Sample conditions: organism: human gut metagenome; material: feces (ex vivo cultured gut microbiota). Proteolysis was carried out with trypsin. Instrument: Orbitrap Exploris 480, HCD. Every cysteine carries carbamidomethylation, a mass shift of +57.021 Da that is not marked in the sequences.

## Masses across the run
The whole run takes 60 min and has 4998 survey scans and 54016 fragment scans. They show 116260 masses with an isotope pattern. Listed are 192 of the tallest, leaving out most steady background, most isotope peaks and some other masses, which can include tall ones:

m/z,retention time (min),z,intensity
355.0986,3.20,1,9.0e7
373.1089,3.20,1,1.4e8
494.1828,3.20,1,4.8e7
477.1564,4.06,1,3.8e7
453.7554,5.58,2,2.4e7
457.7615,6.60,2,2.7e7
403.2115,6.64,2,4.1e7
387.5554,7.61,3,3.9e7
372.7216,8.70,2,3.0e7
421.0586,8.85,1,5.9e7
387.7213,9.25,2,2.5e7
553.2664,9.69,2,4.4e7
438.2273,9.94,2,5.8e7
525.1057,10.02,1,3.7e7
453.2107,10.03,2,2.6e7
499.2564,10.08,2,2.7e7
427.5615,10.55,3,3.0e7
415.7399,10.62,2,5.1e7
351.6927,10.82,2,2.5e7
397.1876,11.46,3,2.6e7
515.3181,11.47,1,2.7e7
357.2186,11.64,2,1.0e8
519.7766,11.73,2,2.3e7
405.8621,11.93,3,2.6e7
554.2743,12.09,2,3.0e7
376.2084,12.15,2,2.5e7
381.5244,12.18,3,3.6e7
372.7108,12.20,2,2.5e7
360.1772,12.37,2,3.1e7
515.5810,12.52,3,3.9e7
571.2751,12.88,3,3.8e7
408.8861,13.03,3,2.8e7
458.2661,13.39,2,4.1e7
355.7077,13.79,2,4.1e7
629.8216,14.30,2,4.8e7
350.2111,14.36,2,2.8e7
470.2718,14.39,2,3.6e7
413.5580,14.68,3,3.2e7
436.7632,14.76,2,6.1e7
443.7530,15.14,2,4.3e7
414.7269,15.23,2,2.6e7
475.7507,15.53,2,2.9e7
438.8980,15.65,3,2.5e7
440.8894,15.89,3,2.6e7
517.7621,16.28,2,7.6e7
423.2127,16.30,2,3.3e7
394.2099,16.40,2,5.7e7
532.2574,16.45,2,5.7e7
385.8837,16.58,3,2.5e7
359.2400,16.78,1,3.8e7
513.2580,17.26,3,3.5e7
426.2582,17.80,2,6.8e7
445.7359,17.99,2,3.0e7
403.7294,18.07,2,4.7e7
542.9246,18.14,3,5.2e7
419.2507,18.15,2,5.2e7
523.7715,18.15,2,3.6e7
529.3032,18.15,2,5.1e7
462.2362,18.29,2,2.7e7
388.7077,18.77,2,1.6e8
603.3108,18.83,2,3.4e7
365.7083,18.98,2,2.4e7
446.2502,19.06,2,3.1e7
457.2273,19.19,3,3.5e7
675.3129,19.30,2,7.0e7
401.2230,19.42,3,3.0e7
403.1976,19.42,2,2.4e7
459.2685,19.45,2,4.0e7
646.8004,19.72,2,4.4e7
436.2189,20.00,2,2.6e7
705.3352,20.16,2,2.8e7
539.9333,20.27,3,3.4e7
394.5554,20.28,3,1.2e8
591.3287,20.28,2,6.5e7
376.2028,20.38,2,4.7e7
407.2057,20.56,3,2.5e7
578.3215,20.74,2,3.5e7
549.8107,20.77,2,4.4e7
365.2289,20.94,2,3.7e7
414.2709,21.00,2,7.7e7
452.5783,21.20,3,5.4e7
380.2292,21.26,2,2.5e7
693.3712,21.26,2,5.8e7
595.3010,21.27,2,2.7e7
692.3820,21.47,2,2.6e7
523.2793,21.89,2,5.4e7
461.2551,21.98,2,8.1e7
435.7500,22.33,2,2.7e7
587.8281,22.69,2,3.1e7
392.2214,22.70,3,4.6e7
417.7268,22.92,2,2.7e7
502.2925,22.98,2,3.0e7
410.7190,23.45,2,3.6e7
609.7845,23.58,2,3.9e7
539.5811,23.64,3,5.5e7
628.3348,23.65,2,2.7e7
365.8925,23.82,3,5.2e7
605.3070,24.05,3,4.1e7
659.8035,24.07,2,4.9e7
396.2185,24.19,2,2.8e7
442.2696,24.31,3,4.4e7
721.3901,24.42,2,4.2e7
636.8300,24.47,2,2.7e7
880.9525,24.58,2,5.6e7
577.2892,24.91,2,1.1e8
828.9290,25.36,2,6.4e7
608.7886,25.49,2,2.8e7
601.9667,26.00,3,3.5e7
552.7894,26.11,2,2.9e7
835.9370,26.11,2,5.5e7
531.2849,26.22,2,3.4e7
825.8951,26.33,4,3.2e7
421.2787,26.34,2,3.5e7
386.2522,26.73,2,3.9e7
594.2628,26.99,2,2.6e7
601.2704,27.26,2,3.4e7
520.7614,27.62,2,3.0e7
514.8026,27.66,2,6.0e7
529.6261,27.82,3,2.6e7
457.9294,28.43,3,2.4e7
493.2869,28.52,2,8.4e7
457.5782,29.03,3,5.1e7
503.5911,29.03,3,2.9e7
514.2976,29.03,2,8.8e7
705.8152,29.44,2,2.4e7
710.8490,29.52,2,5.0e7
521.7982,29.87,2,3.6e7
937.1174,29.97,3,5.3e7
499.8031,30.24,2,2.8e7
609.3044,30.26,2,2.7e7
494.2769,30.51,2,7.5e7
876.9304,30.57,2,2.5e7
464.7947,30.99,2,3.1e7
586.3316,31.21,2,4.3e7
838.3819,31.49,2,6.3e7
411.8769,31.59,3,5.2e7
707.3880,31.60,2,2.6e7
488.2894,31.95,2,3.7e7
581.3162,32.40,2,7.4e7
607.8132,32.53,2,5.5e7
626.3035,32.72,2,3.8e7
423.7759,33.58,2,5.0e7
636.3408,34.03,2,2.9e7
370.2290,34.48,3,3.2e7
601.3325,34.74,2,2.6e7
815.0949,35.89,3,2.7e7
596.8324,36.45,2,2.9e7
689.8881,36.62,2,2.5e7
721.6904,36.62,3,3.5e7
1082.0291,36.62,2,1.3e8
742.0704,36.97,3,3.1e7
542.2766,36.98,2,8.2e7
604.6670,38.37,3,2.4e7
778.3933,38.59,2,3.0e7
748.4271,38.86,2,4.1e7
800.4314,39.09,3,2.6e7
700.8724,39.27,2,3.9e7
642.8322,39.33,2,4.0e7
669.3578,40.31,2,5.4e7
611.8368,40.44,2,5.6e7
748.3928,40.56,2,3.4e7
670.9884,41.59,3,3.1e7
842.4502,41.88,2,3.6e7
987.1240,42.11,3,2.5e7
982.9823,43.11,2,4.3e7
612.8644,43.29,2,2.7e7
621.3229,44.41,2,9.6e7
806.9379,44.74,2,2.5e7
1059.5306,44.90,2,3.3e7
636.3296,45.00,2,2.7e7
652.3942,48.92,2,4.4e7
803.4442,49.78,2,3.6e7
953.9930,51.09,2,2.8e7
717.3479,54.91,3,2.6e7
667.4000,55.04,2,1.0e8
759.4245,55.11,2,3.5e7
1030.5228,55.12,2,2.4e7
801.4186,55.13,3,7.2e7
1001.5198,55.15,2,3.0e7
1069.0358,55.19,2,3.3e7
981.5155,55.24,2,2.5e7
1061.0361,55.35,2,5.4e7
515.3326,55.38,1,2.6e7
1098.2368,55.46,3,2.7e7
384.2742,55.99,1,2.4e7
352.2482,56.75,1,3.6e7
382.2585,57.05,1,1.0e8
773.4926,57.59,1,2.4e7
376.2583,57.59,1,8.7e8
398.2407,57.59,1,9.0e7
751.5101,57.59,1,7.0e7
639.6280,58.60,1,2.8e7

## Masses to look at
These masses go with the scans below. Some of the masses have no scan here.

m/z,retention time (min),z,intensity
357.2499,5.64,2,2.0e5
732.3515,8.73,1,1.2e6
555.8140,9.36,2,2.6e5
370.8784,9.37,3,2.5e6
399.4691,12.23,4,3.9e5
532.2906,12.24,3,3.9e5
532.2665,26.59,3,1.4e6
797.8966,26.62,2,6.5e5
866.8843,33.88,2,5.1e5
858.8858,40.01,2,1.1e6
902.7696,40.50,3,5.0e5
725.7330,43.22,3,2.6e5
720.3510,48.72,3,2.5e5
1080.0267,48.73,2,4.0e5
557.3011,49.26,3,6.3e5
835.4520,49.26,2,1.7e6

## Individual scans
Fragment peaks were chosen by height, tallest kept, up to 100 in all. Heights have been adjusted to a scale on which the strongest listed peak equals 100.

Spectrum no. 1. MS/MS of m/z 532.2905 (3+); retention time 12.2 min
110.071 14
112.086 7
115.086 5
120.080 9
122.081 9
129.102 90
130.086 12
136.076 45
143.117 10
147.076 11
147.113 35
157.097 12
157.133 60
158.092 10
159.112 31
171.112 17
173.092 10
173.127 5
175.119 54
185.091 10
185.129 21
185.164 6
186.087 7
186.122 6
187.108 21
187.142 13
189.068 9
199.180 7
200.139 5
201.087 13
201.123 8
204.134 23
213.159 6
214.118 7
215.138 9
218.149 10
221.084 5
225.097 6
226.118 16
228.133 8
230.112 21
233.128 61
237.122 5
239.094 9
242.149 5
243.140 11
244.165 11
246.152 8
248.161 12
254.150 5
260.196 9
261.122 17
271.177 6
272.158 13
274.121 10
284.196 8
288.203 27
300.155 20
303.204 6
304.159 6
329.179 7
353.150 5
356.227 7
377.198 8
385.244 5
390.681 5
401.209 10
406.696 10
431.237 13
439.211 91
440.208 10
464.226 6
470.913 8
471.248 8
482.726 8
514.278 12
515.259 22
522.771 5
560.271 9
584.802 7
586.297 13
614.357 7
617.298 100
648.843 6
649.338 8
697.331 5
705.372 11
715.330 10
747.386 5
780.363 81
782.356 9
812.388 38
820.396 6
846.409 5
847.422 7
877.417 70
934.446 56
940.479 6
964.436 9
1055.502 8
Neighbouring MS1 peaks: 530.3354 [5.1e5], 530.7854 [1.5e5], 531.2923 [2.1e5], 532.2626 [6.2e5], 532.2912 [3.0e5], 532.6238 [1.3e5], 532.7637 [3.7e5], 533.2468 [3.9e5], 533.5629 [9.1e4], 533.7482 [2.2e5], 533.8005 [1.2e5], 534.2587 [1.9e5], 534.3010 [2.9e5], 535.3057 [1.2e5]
Peak labels: 157.13 a2; 175.12 y1; 812.39 y7; 515.26 y4; 185.13 b2; 586.30 y5; 401.21 y3; 158.09 y1-NH3; 715.33 y6; 406.70 y7^2+; 1055.50 y9; 471.25 y12^3+ 13C; 470.91 y12^3+; 112.09 imm(R-NH3); 584.80 y10^2+; 304.16 y2; 648.84 y11^2+; 940.48 y8; 271.18 a3; 697.33 y6-H2O
Leading candidate: AINKIDKPEANPER
How sure: very strong, 99%

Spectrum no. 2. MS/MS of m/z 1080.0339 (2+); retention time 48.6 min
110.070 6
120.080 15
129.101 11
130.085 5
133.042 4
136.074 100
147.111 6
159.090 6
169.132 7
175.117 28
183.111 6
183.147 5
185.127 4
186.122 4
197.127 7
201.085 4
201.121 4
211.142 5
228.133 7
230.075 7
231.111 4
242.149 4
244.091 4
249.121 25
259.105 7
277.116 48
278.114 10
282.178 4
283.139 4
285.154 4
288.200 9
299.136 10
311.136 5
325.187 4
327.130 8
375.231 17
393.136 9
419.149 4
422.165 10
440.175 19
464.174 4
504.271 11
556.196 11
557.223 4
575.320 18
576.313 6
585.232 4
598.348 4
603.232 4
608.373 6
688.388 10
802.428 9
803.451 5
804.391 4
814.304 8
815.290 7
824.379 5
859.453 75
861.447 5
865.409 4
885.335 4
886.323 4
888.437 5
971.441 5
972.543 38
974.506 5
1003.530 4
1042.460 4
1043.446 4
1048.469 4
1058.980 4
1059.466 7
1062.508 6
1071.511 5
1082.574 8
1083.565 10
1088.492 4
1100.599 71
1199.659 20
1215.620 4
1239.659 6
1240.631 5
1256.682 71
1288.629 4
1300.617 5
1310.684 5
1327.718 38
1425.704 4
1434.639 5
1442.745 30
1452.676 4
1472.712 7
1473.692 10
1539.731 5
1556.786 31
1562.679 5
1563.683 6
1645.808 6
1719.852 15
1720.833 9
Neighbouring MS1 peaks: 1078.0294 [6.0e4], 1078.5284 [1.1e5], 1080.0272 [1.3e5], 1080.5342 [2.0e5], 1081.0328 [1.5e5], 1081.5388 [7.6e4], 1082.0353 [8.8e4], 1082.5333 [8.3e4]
Peak labels: 136.07 imm(Y); 859.45 y8; 1100.60 y10; 1256.68 y12; 277.12 b2; 1327.72 y13; 972.54 y9; 1556.79 y15; 1442.75 y14; 175.12 y1; 249.12 a2; 1199.66 y11; 440.18 b3; 375.23 y3; 120.08 imm(F); 1719.85 y16; 504.27 y4; 556.20 internal-YYND; 1083.57 y10-NH3; 688.39 y6; 299.14 internal-YY-CO; 422.17 b3-H2O; 802.43 y7; 288.20 y2; 393.14 internal-YND; 1082.57 y10-H2O; 814.30 b6-H2O; 327.13 internal-YY; 228.13 internal-VQ; 815.29 b6-NH3; 259.11 b2-H2O; 230.08 internal-ND; 183.11 internal-SI-H2O; 1239.66 y12-NH3; 311.14 internal-FY; 1071.51 precursor-NH3^2+; 1310.68 y13-NH3; 885.34 b7-H2O; 283.14 internal-FY-CO; 244.09 internal-DAG; 886.32 b7-NH3; 1425.70 y14-NH3; 585.23 b4-H2O; 464.17 internal-YNDA; 285.15 internal-GVQ; 201.09 internal-AE; 201.12 internal-SI; 185.13 internal-LA; 603.23 b4; 242.15 internal-QI
Leading candidate: EFYYNDAGVQIGNLAESIR
How sure: strong, 90%

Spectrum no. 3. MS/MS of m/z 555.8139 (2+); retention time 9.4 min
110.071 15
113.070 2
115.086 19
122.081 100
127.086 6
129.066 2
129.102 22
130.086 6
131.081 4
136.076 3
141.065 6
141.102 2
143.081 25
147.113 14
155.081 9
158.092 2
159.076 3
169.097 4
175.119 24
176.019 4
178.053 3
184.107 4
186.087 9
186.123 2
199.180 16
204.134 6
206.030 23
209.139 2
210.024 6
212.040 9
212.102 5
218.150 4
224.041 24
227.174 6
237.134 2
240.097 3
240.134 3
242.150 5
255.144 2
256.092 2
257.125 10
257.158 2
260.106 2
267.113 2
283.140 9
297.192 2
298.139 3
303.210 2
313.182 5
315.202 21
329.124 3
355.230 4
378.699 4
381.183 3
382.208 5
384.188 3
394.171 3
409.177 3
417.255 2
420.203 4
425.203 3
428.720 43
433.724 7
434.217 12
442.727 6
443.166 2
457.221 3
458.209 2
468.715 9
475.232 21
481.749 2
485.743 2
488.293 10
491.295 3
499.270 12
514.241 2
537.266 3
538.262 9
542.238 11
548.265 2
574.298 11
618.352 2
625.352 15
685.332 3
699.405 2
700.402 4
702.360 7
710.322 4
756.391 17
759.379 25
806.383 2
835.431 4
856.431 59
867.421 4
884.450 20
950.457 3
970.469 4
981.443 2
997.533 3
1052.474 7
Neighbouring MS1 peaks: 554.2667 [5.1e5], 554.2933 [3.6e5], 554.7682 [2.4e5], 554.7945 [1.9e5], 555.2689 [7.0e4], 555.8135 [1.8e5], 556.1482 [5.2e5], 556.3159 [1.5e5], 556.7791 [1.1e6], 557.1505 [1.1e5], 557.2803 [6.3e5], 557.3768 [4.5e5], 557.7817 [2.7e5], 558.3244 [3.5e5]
Peak labels: 175.12 y1; 884.45 y7; 756.39 y6; 199.18 a2; 110.07 imm(H); 625.35 y5; 434.22 y7-NH3^2+; 499.27 y8^2+; 488.29 y4; 442.73 y7^2+; 227.17 b2; 313.18 y5^2+; 867.42 y7-NH3; 378.70 y6^2+; 355.23 b3; 997.53 y8; 417.26 y3; 303.21 y2; 158.09 y1-NH3
Leading candidate: ILQMHANKR
How sure: very strong, 99%

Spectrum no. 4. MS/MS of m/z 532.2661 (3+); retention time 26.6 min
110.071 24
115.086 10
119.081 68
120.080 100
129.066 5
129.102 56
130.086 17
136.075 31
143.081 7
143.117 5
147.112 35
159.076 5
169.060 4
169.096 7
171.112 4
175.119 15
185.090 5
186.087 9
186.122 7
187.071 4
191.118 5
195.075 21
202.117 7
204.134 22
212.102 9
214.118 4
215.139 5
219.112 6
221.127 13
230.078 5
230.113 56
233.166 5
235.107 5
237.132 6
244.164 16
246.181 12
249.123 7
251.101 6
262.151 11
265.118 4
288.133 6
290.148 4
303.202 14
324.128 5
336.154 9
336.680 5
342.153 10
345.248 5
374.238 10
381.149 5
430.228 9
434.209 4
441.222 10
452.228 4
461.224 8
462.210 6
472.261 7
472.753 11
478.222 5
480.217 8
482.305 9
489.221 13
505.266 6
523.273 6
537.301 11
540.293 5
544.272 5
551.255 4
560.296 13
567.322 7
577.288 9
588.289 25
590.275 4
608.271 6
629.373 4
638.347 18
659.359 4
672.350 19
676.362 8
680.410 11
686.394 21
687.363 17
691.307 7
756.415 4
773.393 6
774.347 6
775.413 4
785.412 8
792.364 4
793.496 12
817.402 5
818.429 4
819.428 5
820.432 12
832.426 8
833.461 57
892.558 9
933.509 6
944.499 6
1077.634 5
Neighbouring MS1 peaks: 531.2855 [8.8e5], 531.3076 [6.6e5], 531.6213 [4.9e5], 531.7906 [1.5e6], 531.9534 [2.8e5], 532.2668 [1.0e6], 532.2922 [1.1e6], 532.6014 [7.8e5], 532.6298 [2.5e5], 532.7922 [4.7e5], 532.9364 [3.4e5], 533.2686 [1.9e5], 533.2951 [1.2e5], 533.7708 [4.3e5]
Peak labels: 120.08 imm(F); 129.10 y1-H2O; 147.11 y1; 136.08 imm(Y); 110.07 imm(H); 204.13 y2; 638.35 y6; 130.09 y1-NH3; 303.20 y3; 537.30 y5; 374.24 y4; 336.15 internal-TYA; 785.41 y7; 480.22 b5; 691.31 b8-H2O; 186.12 y2-H2O; 462.21 b5-H2O; 608.27 b7; 159.08 a2; 324.13 b3; 381.15 b4; 551.26 b6; 169.06 b2-H2O; 187.07 b2; 792.36 b9-H2O
Leading candidate: EGHGVAGTTFTYAVGK
How sure: very strong, 99%
Probably co-isolated: TQFGFHVVK [z=2] - 230.11 b2; 246.18 y2; 345.25 y3; 482.31 y4; 629.37 y5; 686.39 y6; 833.46 y7

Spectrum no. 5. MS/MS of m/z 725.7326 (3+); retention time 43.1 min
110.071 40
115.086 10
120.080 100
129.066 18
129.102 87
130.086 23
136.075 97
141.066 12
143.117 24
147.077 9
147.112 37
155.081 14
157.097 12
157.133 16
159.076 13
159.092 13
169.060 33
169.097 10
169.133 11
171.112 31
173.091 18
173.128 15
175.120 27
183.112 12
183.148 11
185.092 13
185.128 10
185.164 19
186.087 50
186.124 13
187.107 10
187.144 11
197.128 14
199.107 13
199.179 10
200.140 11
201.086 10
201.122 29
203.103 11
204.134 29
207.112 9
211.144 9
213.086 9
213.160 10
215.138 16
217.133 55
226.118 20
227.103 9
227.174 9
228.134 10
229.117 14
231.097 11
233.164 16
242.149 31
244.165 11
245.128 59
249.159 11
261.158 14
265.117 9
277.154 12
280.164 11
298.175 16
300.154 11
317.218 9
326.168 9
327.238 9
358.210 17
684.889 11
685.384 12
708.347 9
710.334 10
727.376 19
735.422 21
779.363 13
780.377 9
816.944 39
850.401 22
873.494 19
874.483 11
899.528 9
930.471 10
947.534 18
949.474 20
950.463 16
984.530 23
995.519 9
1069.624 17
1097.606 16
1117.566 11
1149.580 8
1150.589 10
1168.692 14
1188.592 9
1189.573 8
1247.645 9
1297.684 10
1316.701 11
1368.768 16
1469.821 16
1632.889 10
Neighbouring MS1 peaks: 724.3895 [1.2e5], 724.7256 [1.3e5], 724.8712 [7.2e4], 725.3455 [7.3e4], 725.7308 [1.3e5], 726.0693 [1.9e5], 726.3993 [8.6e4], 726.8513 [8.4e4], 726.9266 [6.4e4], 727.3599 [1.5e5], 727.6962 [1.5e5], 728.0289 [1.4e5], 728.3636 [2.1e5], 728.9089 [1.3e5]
Peak labels: 120.08 imm(F); 136.08 imm(Y); 129.10 y1-H2O; 186.09 b2; 816.94 y15^2+; 147.11 y1; 169.06 b2-NH3; 201.12 y4-NH3^2+; 204.13 y2; 130.09 y1-NH3; 735.42 y14^2+; 873.49 y16^2+; 1069.62 y10; 358.21 internal-PFI; 1469.82 y14; 1368.77 y13; 1168.69 y11; 186.12 y2-H2O; 684.89 y13^2+; 1632.89 y15; 187.11 y2-NH3; 326.17 internal-PEV; 899.53 y8; 317.22 y3
Leading candidate: GQPFIYTAEVAVRPEVTLGK
How sure: very strong, 99%
Probably co-isolated: TTPSIVAFVDGGER [z=2] - 175.12 y1; 203.10 b2; 300.15 b3; 779.36 y7; 850.40 y8; 949.47 y9; 1149.58 y11

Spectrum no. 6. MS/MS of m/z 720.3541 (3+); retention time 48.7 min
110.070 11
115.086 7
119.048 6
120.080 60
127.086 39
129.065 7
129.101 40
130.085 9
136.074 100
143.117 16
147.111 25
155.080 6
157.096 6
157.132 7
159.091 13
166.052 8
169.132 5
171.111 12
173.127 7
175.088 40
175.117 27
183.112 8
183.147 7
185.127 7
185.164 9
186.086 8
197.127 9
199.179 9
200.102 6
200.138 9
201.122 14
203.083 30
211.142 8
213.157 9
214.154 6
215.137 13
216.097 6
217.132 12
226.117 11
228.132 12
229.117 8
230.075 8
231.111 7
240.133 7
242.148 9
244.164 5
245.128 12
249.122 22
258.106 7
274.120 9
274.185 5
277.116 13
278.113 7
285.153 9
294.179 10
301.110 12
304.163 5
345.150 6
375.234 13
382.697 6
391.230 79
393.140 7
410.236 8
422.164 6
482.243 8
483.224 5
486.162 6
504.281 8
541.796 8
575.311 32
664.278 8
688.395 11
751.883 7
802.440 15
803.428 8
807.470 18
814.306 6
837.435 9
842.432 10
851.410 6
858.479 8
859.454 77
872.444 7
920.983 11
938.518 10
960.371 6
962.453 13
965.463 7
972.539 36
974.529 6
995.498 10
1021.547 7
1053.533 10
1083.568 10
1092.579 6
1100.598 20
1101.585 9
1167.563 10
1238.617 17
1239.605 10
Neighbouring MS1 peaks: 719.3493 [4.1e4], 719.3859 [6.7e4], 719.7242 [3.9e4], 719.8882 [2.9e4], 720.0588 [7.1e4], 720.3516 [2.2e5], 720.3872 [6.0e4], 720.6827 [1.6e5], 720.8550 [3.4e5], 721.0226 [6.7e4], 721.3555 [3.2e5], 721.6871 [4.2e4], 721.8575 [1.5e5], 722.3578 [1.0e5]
The same neutral mass as scan 2, in a different charge state and at about the same time. Shared peaks include that scan's y1, y3, y4, y6, y7, y8, y9 and y10.
Peak labels: 136.07 imm(Y); 859.45 y8; 120.08 imm(F); 972.54 y9; 575.31 y5; 175.12 y1; 249.12 a2; 1100.60 y10; 802.44 y7; 277.12 b2; 375.23 y3; 228.13 internal-AGV; 301.11 internal-NDA; 688.40 y6; 1083.57 y10-NH3; 842.43 y8-NH3; 285.15 internal-GVQ; 504.28 y4; 541.80 y10-H2O^2+; 393.14 internal-YND; 960.37 b8; 814.31 b6-H2O; 422.16 b3-H2O
Leading candidate: EFYYNDAGVQIGNLAESIR
How sure: very strong, 99%

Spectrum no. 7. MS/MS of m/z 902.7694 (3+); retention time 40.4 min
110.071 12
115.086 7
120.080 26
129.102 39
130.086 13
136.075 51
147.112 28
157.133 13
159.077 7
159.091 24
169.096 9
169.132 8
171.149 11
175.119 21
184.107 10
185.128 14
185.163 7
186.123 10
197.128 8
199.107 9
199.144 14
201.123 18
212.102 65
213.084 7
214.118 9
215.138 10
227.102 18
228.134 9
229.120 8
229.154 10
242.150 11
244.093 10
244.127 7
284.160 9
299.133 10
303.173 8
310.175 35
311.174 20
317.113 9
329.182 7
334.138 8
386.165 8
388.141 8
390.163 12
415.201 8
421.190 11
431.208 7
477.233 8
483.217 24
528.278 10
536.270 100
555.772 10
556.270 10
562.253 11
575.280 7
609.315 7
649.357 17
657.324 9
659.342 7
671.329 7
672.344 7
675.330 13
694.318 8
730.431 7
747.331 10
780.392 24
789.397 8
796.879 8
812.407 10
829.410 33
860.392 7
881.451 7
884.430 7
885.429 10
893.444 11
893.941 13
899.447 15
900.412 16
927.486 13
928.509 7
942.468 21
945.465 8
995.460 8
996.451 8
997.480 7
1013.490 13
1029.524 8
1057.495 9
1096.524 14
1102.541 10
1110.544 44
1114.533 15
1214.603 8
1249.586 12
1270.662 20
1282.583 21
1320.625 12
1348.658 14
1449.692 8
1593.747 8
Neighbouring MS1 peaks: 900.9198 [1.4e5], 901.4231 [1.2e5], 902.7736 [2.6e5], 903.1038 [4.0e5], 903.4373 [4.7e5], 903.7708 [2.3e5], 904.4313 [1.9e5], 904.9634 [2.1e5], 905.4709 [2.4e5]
Peak labels: 536.27 y4; 136.08 imm(Y); 1110.54 y9; 129.10 y1-H2O; 310.18 y2; 147.11 y1; 483.22 internal-PNVGD; 1282.58 y11; 649.36 y5; 900.41 b9; 1114.53 b11; 899.45 y7; 1096.52 b11-H2O; 185.13 b2; 1013.49 b10; 157.13 a2; 130.09 y1-NH3; 390.16 internal-PEY; 299.13 internal-PNS; 556.27 y9^2+ 13C; 555.77 y9^2+; 812.41 y6; 796.88 y14^2+; 386.17 internal-GDNV; 996.45 b10-NH3; 671.33 b7; 575.28 internal-PNSYI
Leading candidate: LATGDNVNDLTPNVGDPNSYIPEYK
How sure: very strong, 99%

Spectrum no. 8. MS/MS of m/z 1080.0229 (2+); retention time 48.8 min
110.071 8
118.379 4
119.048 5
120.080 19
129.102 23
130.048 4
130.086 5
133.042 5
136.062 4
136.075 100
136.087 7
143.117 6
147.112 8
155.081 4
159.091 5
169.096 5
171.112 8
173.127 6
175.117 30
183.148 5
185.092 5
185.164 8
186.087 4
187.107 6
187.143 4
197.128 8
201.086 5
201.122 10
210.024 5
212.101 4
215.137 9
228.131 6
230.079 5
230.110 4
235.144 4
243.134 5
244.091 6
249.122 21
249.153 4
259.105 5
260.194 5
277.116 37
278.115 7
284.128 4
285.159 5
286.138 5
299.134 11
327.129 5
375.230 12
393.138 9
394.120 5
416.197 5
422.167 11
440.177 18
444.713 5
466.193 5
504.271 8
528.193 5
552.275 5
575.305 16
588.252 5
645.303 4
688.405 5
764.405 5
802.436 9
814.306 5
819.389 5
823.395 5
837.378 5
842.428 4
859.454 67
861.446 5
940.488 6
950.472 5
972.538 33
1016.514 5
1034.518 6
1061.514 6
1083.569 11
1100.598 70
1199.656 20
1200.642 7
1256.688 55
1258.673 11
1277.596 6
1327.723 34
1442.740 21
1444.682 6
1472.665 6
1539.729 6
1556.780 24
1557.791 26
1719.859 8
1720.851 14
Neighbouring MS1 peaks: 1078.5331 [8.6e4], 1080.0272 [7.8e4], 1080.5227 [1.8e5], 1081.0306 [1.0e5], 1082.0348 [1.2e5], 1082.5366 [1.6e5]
The same neutral mass as scan 6, in a different charge state and at about the same time. Recurring here: scan 6's y3, y4, y5, y6, y7, y8, y9 and y10.
Peak labels: 136.08 imm(Y); 1100.60 y10; 859.45 y8; 1256.69 y12; 277.12 b2; 1327.72 y13; 972.54 y9; 175.12 y1; 1557.79 y15 13C; 1556.78 y15; 249.12 a2; 1442.74 y14; 1199.66 y11; 120.08 imm(F); 440.18 b3; 575.31 y5; 1720.85 y16 13C; 375.23 y3; 422.17 b3-H2O; 1083.57 y10-NH3; 299.13 internal-YY-CO; 201.12 internal-SI; 393.14 internal-YND; 802.44 y7; 504.27 y4; 1719.86 y16; 171.11 internal-IG; 228.13 internal-VQ; 173.13 internal-SI-CO; 143.12 internal-IG-CO; 244.09 internal-DAG; 327.13 internal-YY; 688.41 y6; 814.31 b6-H2O; 259.11 b2-H2O; 201.09 internal-AE; 842.43 y8-NH3
Leading candidate: EFYYNDAGVQIGNLAESIR
How sure: very strong, 99%

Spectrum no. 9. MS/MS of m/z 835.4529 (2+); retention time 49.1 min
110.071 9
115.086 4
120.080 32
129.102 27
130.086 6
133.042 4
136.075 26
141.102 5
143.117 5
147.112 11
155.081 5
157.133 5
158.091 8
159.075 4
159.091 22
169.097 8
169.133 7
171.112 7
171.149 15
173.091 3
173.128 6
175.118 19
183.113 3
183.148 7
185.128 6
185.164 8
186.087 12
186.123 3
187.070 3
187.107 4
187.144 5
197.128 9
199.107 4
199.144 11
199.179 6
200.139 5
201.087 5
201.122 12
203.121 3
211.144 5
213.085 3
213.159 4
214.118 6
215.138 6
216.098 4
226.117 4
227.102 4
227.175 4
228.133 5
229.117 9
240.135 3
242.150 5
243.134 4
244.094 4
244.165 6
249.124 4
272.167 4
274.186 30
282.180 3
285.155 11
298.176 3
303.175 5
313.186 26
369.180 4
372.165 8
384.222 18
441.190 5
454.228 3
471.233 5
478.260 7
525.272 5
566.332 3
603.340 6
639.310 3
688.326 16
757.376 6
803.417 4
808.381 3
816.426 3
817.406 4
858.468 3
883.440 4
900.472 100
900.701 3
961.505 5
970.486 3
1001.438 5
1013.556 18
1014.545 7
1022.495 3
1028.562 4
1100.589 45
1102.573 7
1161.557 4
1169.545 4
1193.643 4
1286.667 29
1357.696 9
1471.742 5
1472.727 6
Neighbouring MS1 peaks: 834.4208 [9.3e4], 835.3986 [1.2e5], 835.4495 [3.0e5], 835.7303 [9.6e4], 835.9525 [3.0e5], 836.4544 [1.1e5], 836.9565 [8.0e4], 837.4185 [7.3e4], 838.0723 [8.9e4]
Peak labels: 900.47 y8; 1100.59 y10; 274.19 y2; 1286.67 y11; 313.19 b3; 159.09 imm(W); 175.12 y1; 1013.56 y9; 384.22 b4; 171.15 a2; 201.12 internal-SI; 186.09 internal-NA; 199.14 b2; 285.16 internal-VNA; 197.13 internal-LT-H2O; 1357.70 y12; 372.17 internal-NAW; 158.09 y1-NH3; 169.10 internal-PA; 183.15 internal-IP-CO; 215.14 internal-LT; 173.13 internal-SI-CO; 603.34 y5; 214.12 internal-VN; 1471.74 y13; 141.10 internal-PA-CO; 471.23 internal-VNAW; 201.09 internal-AE; 187.14 internal-LT-CO; 211.14 internal-IP; 883.44 y8-NH3; 803.42 y7; 243.13 internal-EL; 183.11 internal-SI-H2O; 173.09 internal-AE-CO; 298.18 internal-SIP; 186.12 internal-VN-CO; 282.18 internal-IPA
Leading candidate: VVNAWSIPAELTDVR
How sure: very strong, 99%

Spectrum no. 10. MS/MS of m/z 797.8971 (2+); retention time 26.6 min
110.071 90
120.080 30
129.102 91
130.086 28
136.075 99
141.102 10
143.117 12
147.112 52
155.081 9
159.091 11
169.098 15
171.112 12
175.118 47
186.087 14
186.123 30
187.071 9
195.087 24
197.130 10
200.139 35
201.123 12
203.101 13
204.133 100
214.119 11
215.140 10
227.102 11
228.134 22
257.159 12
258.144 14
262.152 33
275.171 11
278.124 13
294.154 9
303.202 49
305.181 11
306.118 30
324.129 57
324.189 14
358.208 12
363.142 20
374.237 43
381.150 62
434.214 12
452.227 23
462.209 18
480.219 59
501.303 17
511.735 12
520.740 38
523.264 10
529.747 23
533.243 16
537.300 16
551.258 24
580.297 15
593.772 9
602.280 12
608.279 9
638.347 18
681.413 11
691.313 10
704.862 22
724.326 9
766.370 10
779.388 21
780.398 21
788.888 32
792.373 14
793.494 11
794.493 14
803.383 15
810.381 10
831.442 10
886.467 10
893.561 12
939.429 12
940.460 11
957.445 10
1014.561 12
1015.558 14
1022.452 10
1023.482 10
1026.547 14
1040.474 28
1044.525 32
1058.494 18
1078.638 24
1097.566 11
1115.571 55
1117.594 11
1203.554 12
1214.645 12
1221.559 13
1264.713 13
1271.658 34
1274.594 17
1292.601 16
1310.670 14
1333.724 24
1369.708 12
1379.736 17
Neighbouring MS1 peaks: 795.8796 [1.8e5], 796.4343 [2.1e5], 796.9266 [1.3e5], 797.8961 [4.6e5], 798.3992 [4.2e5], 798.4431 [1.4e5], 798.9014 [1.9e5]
The same neutral mass as scan 4, in a different charge state and at about the same time. Shared peaks include scan 4's b6, b7, y1, y2, y3, y4, y5 and y6.
Peak labels: 204.13 y2; 136.08 imm(Y); 129.10 y1-H2O; 110.07 imm(H); 381.15 b4; 480.22 b5; 324.13 b3; 1115.57 y11; 147.11 y1; 303.20 y3; 374.24 y4; 520.74 b11-H2O^2+; 1271.66 y13; 788.89 precursor-H2O^2+; 1044.53 y10; 306.12 b3-H2O; 120.08 imm(F); 186.12 y2-H2O; 1040.47 b11-H2O; 130.09 y1-NH3; 195.09 internal-GH; 551.26 b6; 452.23 a5; 529.75 b11^2+; 704.86 y14^2+; 228.13 internal-GVA; 363.14 b4-H2O; 462.21 b5-H2O; 1058.49 b11; 638.35 y6; 1274.59 b13-H2O; 537.30 y5; 1292.60 b13; 533.24 b6-H2O; 792.37 b9-H2O; 1221.56 b12; 203.10 internal-TT; 602.28 b12-H2O^2+; 143.12 internal-VA-CO; 939.43 b10-H2O; 1203.55 b12-H2O; 1214.65 y12; 171.11 internal-VA; 1097.57 y11-H2O; 523.26 a6; 886.47 y8; 810.38 b9; 691.31 b8-H2O; 957.45 b10; 187.07 b2; 294.15 internal-HGV; 608.28 b7
Leading candidate: EGHGVAGTTFTYAVGK
How sure: very strong, 99%

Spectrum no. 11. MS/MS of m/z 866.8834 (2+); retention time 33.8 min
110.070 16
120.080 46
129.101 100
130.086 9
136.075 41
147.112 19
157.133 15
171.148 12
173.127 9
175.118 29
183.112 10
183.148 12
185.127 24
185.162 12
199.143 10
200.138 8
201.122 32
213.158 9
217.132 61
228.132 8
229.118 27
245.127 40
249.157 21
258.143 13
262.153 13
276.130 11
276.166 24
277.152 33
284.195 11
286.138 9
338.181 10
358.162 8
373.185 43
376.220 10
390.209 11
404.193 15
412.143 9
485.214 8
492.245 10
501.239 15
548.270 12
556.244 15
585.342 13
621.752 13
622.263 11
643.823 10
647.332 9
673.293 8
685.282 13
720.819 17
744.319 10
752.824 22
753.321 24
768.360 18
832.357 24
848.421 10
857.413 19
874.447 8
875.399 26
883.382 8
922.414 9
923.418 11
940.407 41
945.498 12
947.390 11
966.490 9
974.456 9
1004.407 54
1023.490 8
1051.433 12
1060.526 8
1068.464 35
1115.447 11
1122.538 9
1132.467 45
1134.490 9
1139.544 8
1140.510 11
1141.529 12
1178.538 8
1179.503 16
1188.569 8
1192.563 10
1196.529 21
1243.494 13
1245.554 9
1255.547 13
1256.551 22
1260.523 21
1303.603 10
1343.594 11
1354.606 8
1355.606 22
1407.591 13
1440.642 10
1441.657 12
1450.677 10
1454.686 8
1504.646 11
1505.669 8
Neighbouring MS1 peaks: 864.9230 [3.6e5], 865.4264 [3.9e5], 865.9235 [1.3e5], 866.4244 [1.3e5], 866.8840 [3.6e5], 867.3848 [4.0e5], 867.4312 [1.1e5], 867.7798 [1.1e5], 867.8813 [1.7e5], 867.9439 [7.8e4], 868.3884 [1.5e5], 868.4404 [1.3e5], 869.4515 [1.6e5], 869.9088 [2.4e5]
Peak labels: 1004.41 y8; 120.08 imm(F); 1132.47 y9; 373.19 internal-PFQ; 940.41 y8-CH4SO; 136.08 imm(Y); 1068.46 y9-CH4SO; 201.12 a2; 175.12 y1; 229.12 b2; 753.32 y12^2+ 13C; 832.36 y6; 752.82 y12^2+; 1196.53 y10-CH4SO; 1260.52 y10; 768.36 b7-H2O; 404.19 internal-FQQ; 501.24 internal-PFQQ; 1407.59 y11; 621.75 y10-H2O^2+; 1243.49 y10-NH3; 1441.66 y12-CH4SO 13C; 1343.59 y11-CH4SO; 1115.45 y9-NH3; 1504.65 y12; 947.39 y7; 744.32 y12-NH3^2+; 338.18 y2; 1440.64 y12-CH4SO; 485.21 y3; 883.38 b8-H2O; 673.29 internal-PFQQGD
Leading candidate: VEPFQQGDFEAM(ox)YR
How sure: very strong, 99%

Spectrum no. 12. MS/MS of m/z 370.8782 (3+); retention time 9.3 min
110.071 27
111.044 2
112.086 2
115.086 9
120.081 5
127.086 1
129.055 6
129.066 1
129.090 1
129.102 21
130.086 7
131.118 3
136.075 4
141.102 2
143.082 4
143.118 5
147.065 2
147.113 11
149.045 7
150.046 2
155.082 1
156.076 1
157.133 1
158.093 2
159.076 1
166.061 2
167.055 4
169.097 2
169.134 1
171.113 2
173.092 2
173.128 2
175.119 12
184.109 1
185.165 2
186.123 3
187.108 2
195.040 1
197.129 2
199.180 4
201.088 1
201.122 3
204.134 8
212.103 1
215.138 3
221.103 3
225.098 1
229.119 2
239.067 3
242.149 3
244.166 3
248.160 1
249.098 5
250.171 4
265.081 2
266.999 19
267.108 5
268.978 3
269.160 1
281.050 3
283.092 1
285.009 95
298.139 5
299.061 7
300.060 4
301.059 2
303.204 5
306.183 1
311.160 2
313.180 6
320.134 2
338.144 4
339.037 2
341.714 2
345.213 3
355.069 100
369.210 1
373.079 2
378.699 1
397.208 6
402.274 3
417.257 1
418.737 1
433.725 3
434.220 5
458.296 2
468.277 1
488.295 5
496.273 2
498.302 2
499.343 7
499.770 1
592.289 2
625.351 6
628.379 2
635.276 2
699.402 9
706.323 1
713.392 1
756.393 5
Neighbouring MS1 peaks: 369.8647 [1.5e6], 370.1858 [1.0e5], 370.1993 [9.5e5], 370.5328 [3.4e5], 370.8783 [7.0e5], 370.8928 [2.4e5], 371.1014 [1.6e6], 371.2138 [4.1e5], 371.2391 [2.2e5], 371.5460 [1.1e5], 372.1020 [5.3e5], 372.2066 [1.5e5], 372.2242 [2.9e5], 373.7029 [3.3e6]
Same neutral mass as scan 3, in a different charge state and at about the same time. Shared peaks include that scan's y1, y3, y4, y5, y5^2+, y6 and y6^2+.
Peak labels: 110.07 imm(H); 175.12 y1; 313.18 y5^2+; 625.35 y5; 488.30 y4; 756.39 y6; 434.22 y7-NH3^2+; 199.18 a2; 112.09 imm(R-NH3); 158.09 y1-NH3; 378.70 y6^2+; 417.26 y3
Leading candidate: ILQMHANKR
How sure: strong, 90%

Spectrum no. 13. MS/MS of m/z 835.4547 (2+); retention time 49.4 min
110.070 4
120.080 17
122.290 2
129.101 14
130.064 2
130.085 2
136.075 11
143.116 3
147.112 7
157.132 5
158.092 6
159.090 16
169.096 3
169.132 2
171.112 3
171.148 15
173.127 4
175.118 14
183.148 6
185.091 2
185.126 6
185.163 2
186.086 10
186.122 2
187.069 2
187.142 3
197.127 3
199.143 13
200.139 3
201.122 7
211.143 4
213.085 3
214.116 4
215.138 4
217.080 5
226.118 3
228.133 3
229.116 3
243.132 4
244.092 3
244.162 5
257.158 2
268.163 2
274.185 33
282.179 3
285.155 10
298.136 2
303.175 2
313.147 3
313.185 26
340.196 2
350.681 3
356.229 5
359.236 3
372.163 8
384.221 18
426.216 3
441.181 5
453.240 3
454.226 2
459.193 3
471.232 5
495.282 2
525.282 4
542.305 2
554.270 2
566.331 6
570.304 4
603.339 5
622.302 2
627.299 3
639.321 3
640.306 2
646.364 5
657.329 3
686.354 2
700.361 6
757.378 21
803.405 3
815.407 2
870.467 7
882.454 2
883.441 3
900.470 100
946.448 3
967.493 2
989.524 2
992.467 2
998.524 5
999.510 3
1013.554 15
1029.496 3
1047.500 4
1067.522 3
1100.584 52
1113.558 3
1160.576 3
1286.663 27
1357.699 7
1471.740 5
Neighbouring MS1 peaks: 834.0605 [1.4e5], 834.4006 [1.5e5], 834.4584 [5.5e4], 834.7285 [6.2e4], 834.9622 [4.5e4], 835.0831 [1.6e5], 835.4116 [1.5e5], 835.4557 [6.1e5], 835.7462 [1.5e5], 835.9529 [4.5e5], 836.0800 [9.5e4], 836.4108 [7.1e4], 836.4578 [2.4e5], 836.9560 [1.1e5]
The same precursor as scan 9 and at about the same time. Recurring here: scan 9's y2, y5, y8, y9, y10, y11, y12 and y13.
Peak labels: 900.47 y8; 1100.58 y10; 274.19 y2; 1286.66 y11; 313.19 b3; 384.22 b4; 159.09 imm(W); 1013.55 y9; 171.15 a2; 175.12 y1; 199.14 b2; 285.16 internal-VNA; 186.09 internal-NA; 372.16 internal-NAW; 1357.70 y12; 201.12 internal-SI; 158.09 y1-NH3; 183.15 internal-IP-CO; 603.34 y5; 217.08 internal-TD; 471.23 internal-VNAW; 1471.74 y13; 356.23 a4; 211.14 internal-IP; 173.13 internal-SI-CO; 215.14 internal-LT; 243.13 internal-EL; 214.12 internal-VN; 570.30 b5; 883.44 y8-NH3; 197.13 internal-LT-H2O; 657.33 b6; 169.10 internal-PA; 459.19 internal-NAWS; 639.32 b6-H2O; 282.18 internal-IPA; 187.14 internal-LT-CO; 298.14 internal-PAE; 257.16 y2-NH3; 542.31 a5; 882.45 y8-H2O; 640.31 b6-NH3; 186.12 internal-VN-CO
Leading candidate: VVNAWSIPAELTDVR
How sure: strong, 90%

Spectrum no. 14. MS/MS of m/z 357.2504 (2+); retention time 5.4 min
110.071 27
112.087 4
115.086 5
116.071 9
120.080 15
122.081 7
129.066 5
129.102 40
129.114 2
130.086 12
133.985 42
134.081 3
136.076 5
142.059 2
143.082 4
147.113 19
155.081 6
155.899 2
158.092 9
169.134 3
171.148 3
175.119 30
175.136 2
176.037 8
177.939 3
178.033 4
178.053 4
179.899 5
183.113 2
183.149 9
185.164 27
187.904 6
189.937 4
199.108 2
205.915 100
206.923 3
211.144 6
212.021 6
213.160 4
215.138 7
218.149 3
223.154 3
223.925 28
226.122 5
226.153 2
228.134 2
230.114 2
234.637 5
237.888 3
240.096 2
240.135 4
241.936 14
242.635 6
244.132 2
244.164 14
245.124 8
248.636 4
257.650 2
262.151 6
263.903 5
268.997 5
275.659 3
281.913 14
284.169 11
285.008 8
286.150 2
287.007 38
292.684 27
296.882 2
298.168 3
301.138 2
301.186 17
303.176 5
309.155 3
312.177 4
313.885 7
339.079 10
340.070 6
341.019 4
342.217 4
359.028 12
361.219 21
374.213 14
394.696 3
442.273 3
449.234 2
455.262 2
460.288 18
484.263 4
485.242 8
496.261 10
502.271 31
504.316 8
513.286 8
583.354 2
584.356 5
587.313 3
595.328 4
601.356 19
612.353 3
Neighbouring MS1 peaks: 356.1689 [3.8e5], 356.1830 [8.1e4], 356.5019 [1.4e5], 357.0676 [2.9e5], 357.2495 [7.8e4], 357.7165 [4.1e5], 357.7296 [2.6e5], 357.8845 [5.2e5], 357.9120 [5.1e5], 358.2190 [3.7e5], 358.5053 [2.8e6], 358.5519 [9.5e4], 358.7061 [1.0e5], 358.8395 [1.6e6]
Peak labels: none made
Leading candidate: no peptide assigned

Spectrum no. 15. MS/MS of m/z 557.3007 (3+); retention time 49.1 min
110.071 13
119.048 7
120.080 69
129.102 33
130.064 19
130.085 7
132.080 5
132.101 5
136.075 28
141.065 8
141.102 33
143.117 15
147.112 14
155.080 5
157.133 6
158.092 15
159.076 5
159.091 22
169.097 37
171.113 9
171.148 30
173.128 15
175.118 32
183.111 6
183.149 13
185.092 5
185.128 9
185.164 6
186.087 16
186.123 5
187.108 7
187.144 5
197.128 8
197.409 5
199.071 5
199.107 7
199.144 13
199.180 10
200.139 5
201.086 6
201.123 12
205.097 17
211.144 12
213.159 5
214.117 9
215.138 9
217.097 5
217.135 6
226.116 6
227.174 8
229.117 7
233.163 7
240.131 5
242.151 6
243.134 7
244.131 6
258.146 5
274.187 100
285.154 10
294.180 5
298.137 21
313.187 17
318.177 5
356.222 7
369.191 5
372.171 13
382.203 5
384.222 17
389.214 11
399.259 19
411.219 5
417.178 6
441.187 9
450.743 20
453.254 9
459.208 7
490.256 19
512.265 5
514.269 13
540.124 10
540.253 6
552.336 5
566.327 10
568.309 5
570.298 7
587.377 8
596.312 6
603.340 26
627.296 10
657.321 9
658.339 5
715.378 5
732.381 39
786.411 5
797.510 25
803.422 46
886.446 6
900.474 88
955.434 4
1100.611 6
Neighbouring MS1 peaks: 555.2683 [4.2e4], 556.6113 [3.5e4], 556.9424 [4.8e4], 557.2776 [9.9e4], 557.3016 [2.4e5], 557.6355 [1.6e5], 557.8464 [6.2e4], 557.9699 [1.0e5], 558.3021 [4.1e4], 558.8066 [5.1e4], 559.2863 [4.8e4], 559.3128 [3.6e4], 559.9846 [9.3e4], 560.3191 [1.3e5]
The same neutral mass as scan 9, at another charge and at about the same time. Shared peaks include scan 9's b3, b4, y1, y2, y5, y7, y8 and y10.
Peak labels: 274.19 y2; 900.47 y8; 803.42 y7; 732.38 y6; 175.12 y1; 171.15 a2; 603.34 y5; 159.09 imm(W); 298.14 internal-PAE; 450.74 y8^2+; 490.26 y4; 384.22 b4; 313.19 b3; 158.09 y1-NH3; 199.14 b2; 389.21 y3; 285.15 internal-VNA; 627.30 internal-PAELTD; 459.21 internal-ELTD; 570.30 b5; 1100.61 y10; 411.22 internal-IPAE; 512.27 internal-PAELT; 786.41 y7-NH3
Leading candidate: VVNAWSIPAELTDVR
How sure: very strong, 99%

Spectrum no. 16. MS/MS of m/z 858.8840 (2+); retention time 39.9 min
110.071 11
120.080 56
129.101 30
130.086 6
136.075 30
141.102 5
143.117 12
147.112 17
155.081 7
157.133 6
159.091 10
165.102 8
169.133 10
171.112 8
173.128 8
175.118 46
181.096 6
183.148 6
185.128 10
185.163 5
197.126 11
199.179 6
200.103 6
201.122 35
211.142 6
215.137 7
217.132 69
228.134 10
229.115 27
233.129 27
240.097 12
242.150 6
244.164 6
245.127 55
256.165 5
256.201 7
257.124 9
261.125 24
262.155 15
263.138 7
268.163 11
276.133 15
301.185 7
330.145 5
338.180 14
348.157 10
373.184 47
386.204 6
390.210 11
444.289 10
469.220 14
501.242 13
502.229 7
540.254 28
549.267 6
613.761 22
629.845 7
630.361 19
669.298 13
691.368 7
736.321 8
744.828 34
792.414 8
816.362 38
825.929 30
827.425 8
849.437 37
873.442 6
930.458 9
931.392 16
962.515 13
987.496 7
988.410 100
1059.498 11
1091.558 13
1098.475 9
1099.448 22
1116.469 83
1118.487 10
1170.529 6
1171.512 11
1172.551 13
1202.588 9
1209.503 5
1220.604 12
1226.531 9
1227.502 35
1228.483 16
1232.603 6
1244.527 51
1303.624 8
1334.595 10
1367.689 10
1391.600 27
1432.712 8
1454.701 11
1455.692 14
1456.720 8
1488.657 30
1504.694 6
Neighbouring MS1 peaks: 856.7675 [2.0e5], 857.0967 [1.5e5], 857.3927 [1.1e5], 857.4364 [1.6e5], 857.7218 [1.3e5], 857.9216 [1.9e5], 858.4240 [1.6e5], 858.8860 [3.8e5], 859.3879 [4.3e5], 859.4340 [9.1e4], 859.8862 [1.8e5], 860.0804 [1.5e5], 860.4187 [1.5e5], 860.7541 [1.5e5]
Compared with scan 11, this peptide measures about 16.00 Da lighter. Recurring here: scan 11's b2, y1 and y2. Moved by the same mass: scan 11's y3 to 469.22, y6 to 816.36, y7 to 931.39, y8 to 988.41, y9 to 1116.47.
Peak labels: 988.41 y8; 1116.47 y9; 217.13 internal-PF-CO; 120.08 imm(F); 245.13 internal-PF; 1244.53 y10; 373.18 internal-PFQ; 175.12 y1; 816.36 y6; 201.12 a2; 1227.50 y10-NH3; 744.83 y12^2+; 1488.66 y12; 136.08 imm(Y); 540.25 y4; 1391.60 y11; 229.12 b2; 613.76 y10-H2O^2+; 1099.45 y9-NH3; 931.39 y7; 276.13 internal-FQ; 469.22 y3; 338.18 y2; 669.30 y5; 501.24 internal-PFQQ; 257.12 internal-QQ; 736.32 y12-NH3^2+; 502.23 internal-EPFQ
Leading candidate: VEPFQQGDFEAMYR
How sure: very strong, 99%
Probably co-isolated: LAMVMLEGSAGPGDTIR [z=2] - 185.13 b2; 873.44 y9; 930.46 y10; 1059.50 y11; 1303.62 y13

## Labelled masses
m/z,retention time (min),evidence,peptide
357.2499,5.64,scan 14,unknown
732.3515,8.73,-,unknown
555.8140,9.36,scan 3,ILQMHANKR
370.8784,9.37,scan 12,ILQMHANKR
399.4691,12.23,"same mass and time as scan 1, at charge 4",AINKIDKPEANPER
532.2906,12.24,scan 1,AINKIDKPEANPER
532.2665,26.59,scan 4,EGHGVAGTTFTYAVGK
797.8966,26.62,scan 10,EGHGVAGTTFTYAVGK
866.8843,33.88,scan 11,VEPFQQGDFEAM(ox)YR
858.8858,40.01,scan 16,VEPFQQGDFEAMYR
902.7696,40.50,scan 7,LATGDNVNDLTPNVGDPNSYIPEYK
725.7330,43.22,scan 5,GQPFIYTAEVAVRPEVTLGK
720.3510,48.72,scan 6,EFYYNDAGVQIGNLAESIR
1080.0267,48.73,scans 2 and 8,EFYYNDAGVQIGNLAESIR
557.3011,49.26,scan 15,VVNAWSIPAELTDVR
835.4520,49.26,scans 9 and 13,VVNAWSIPAELTDVR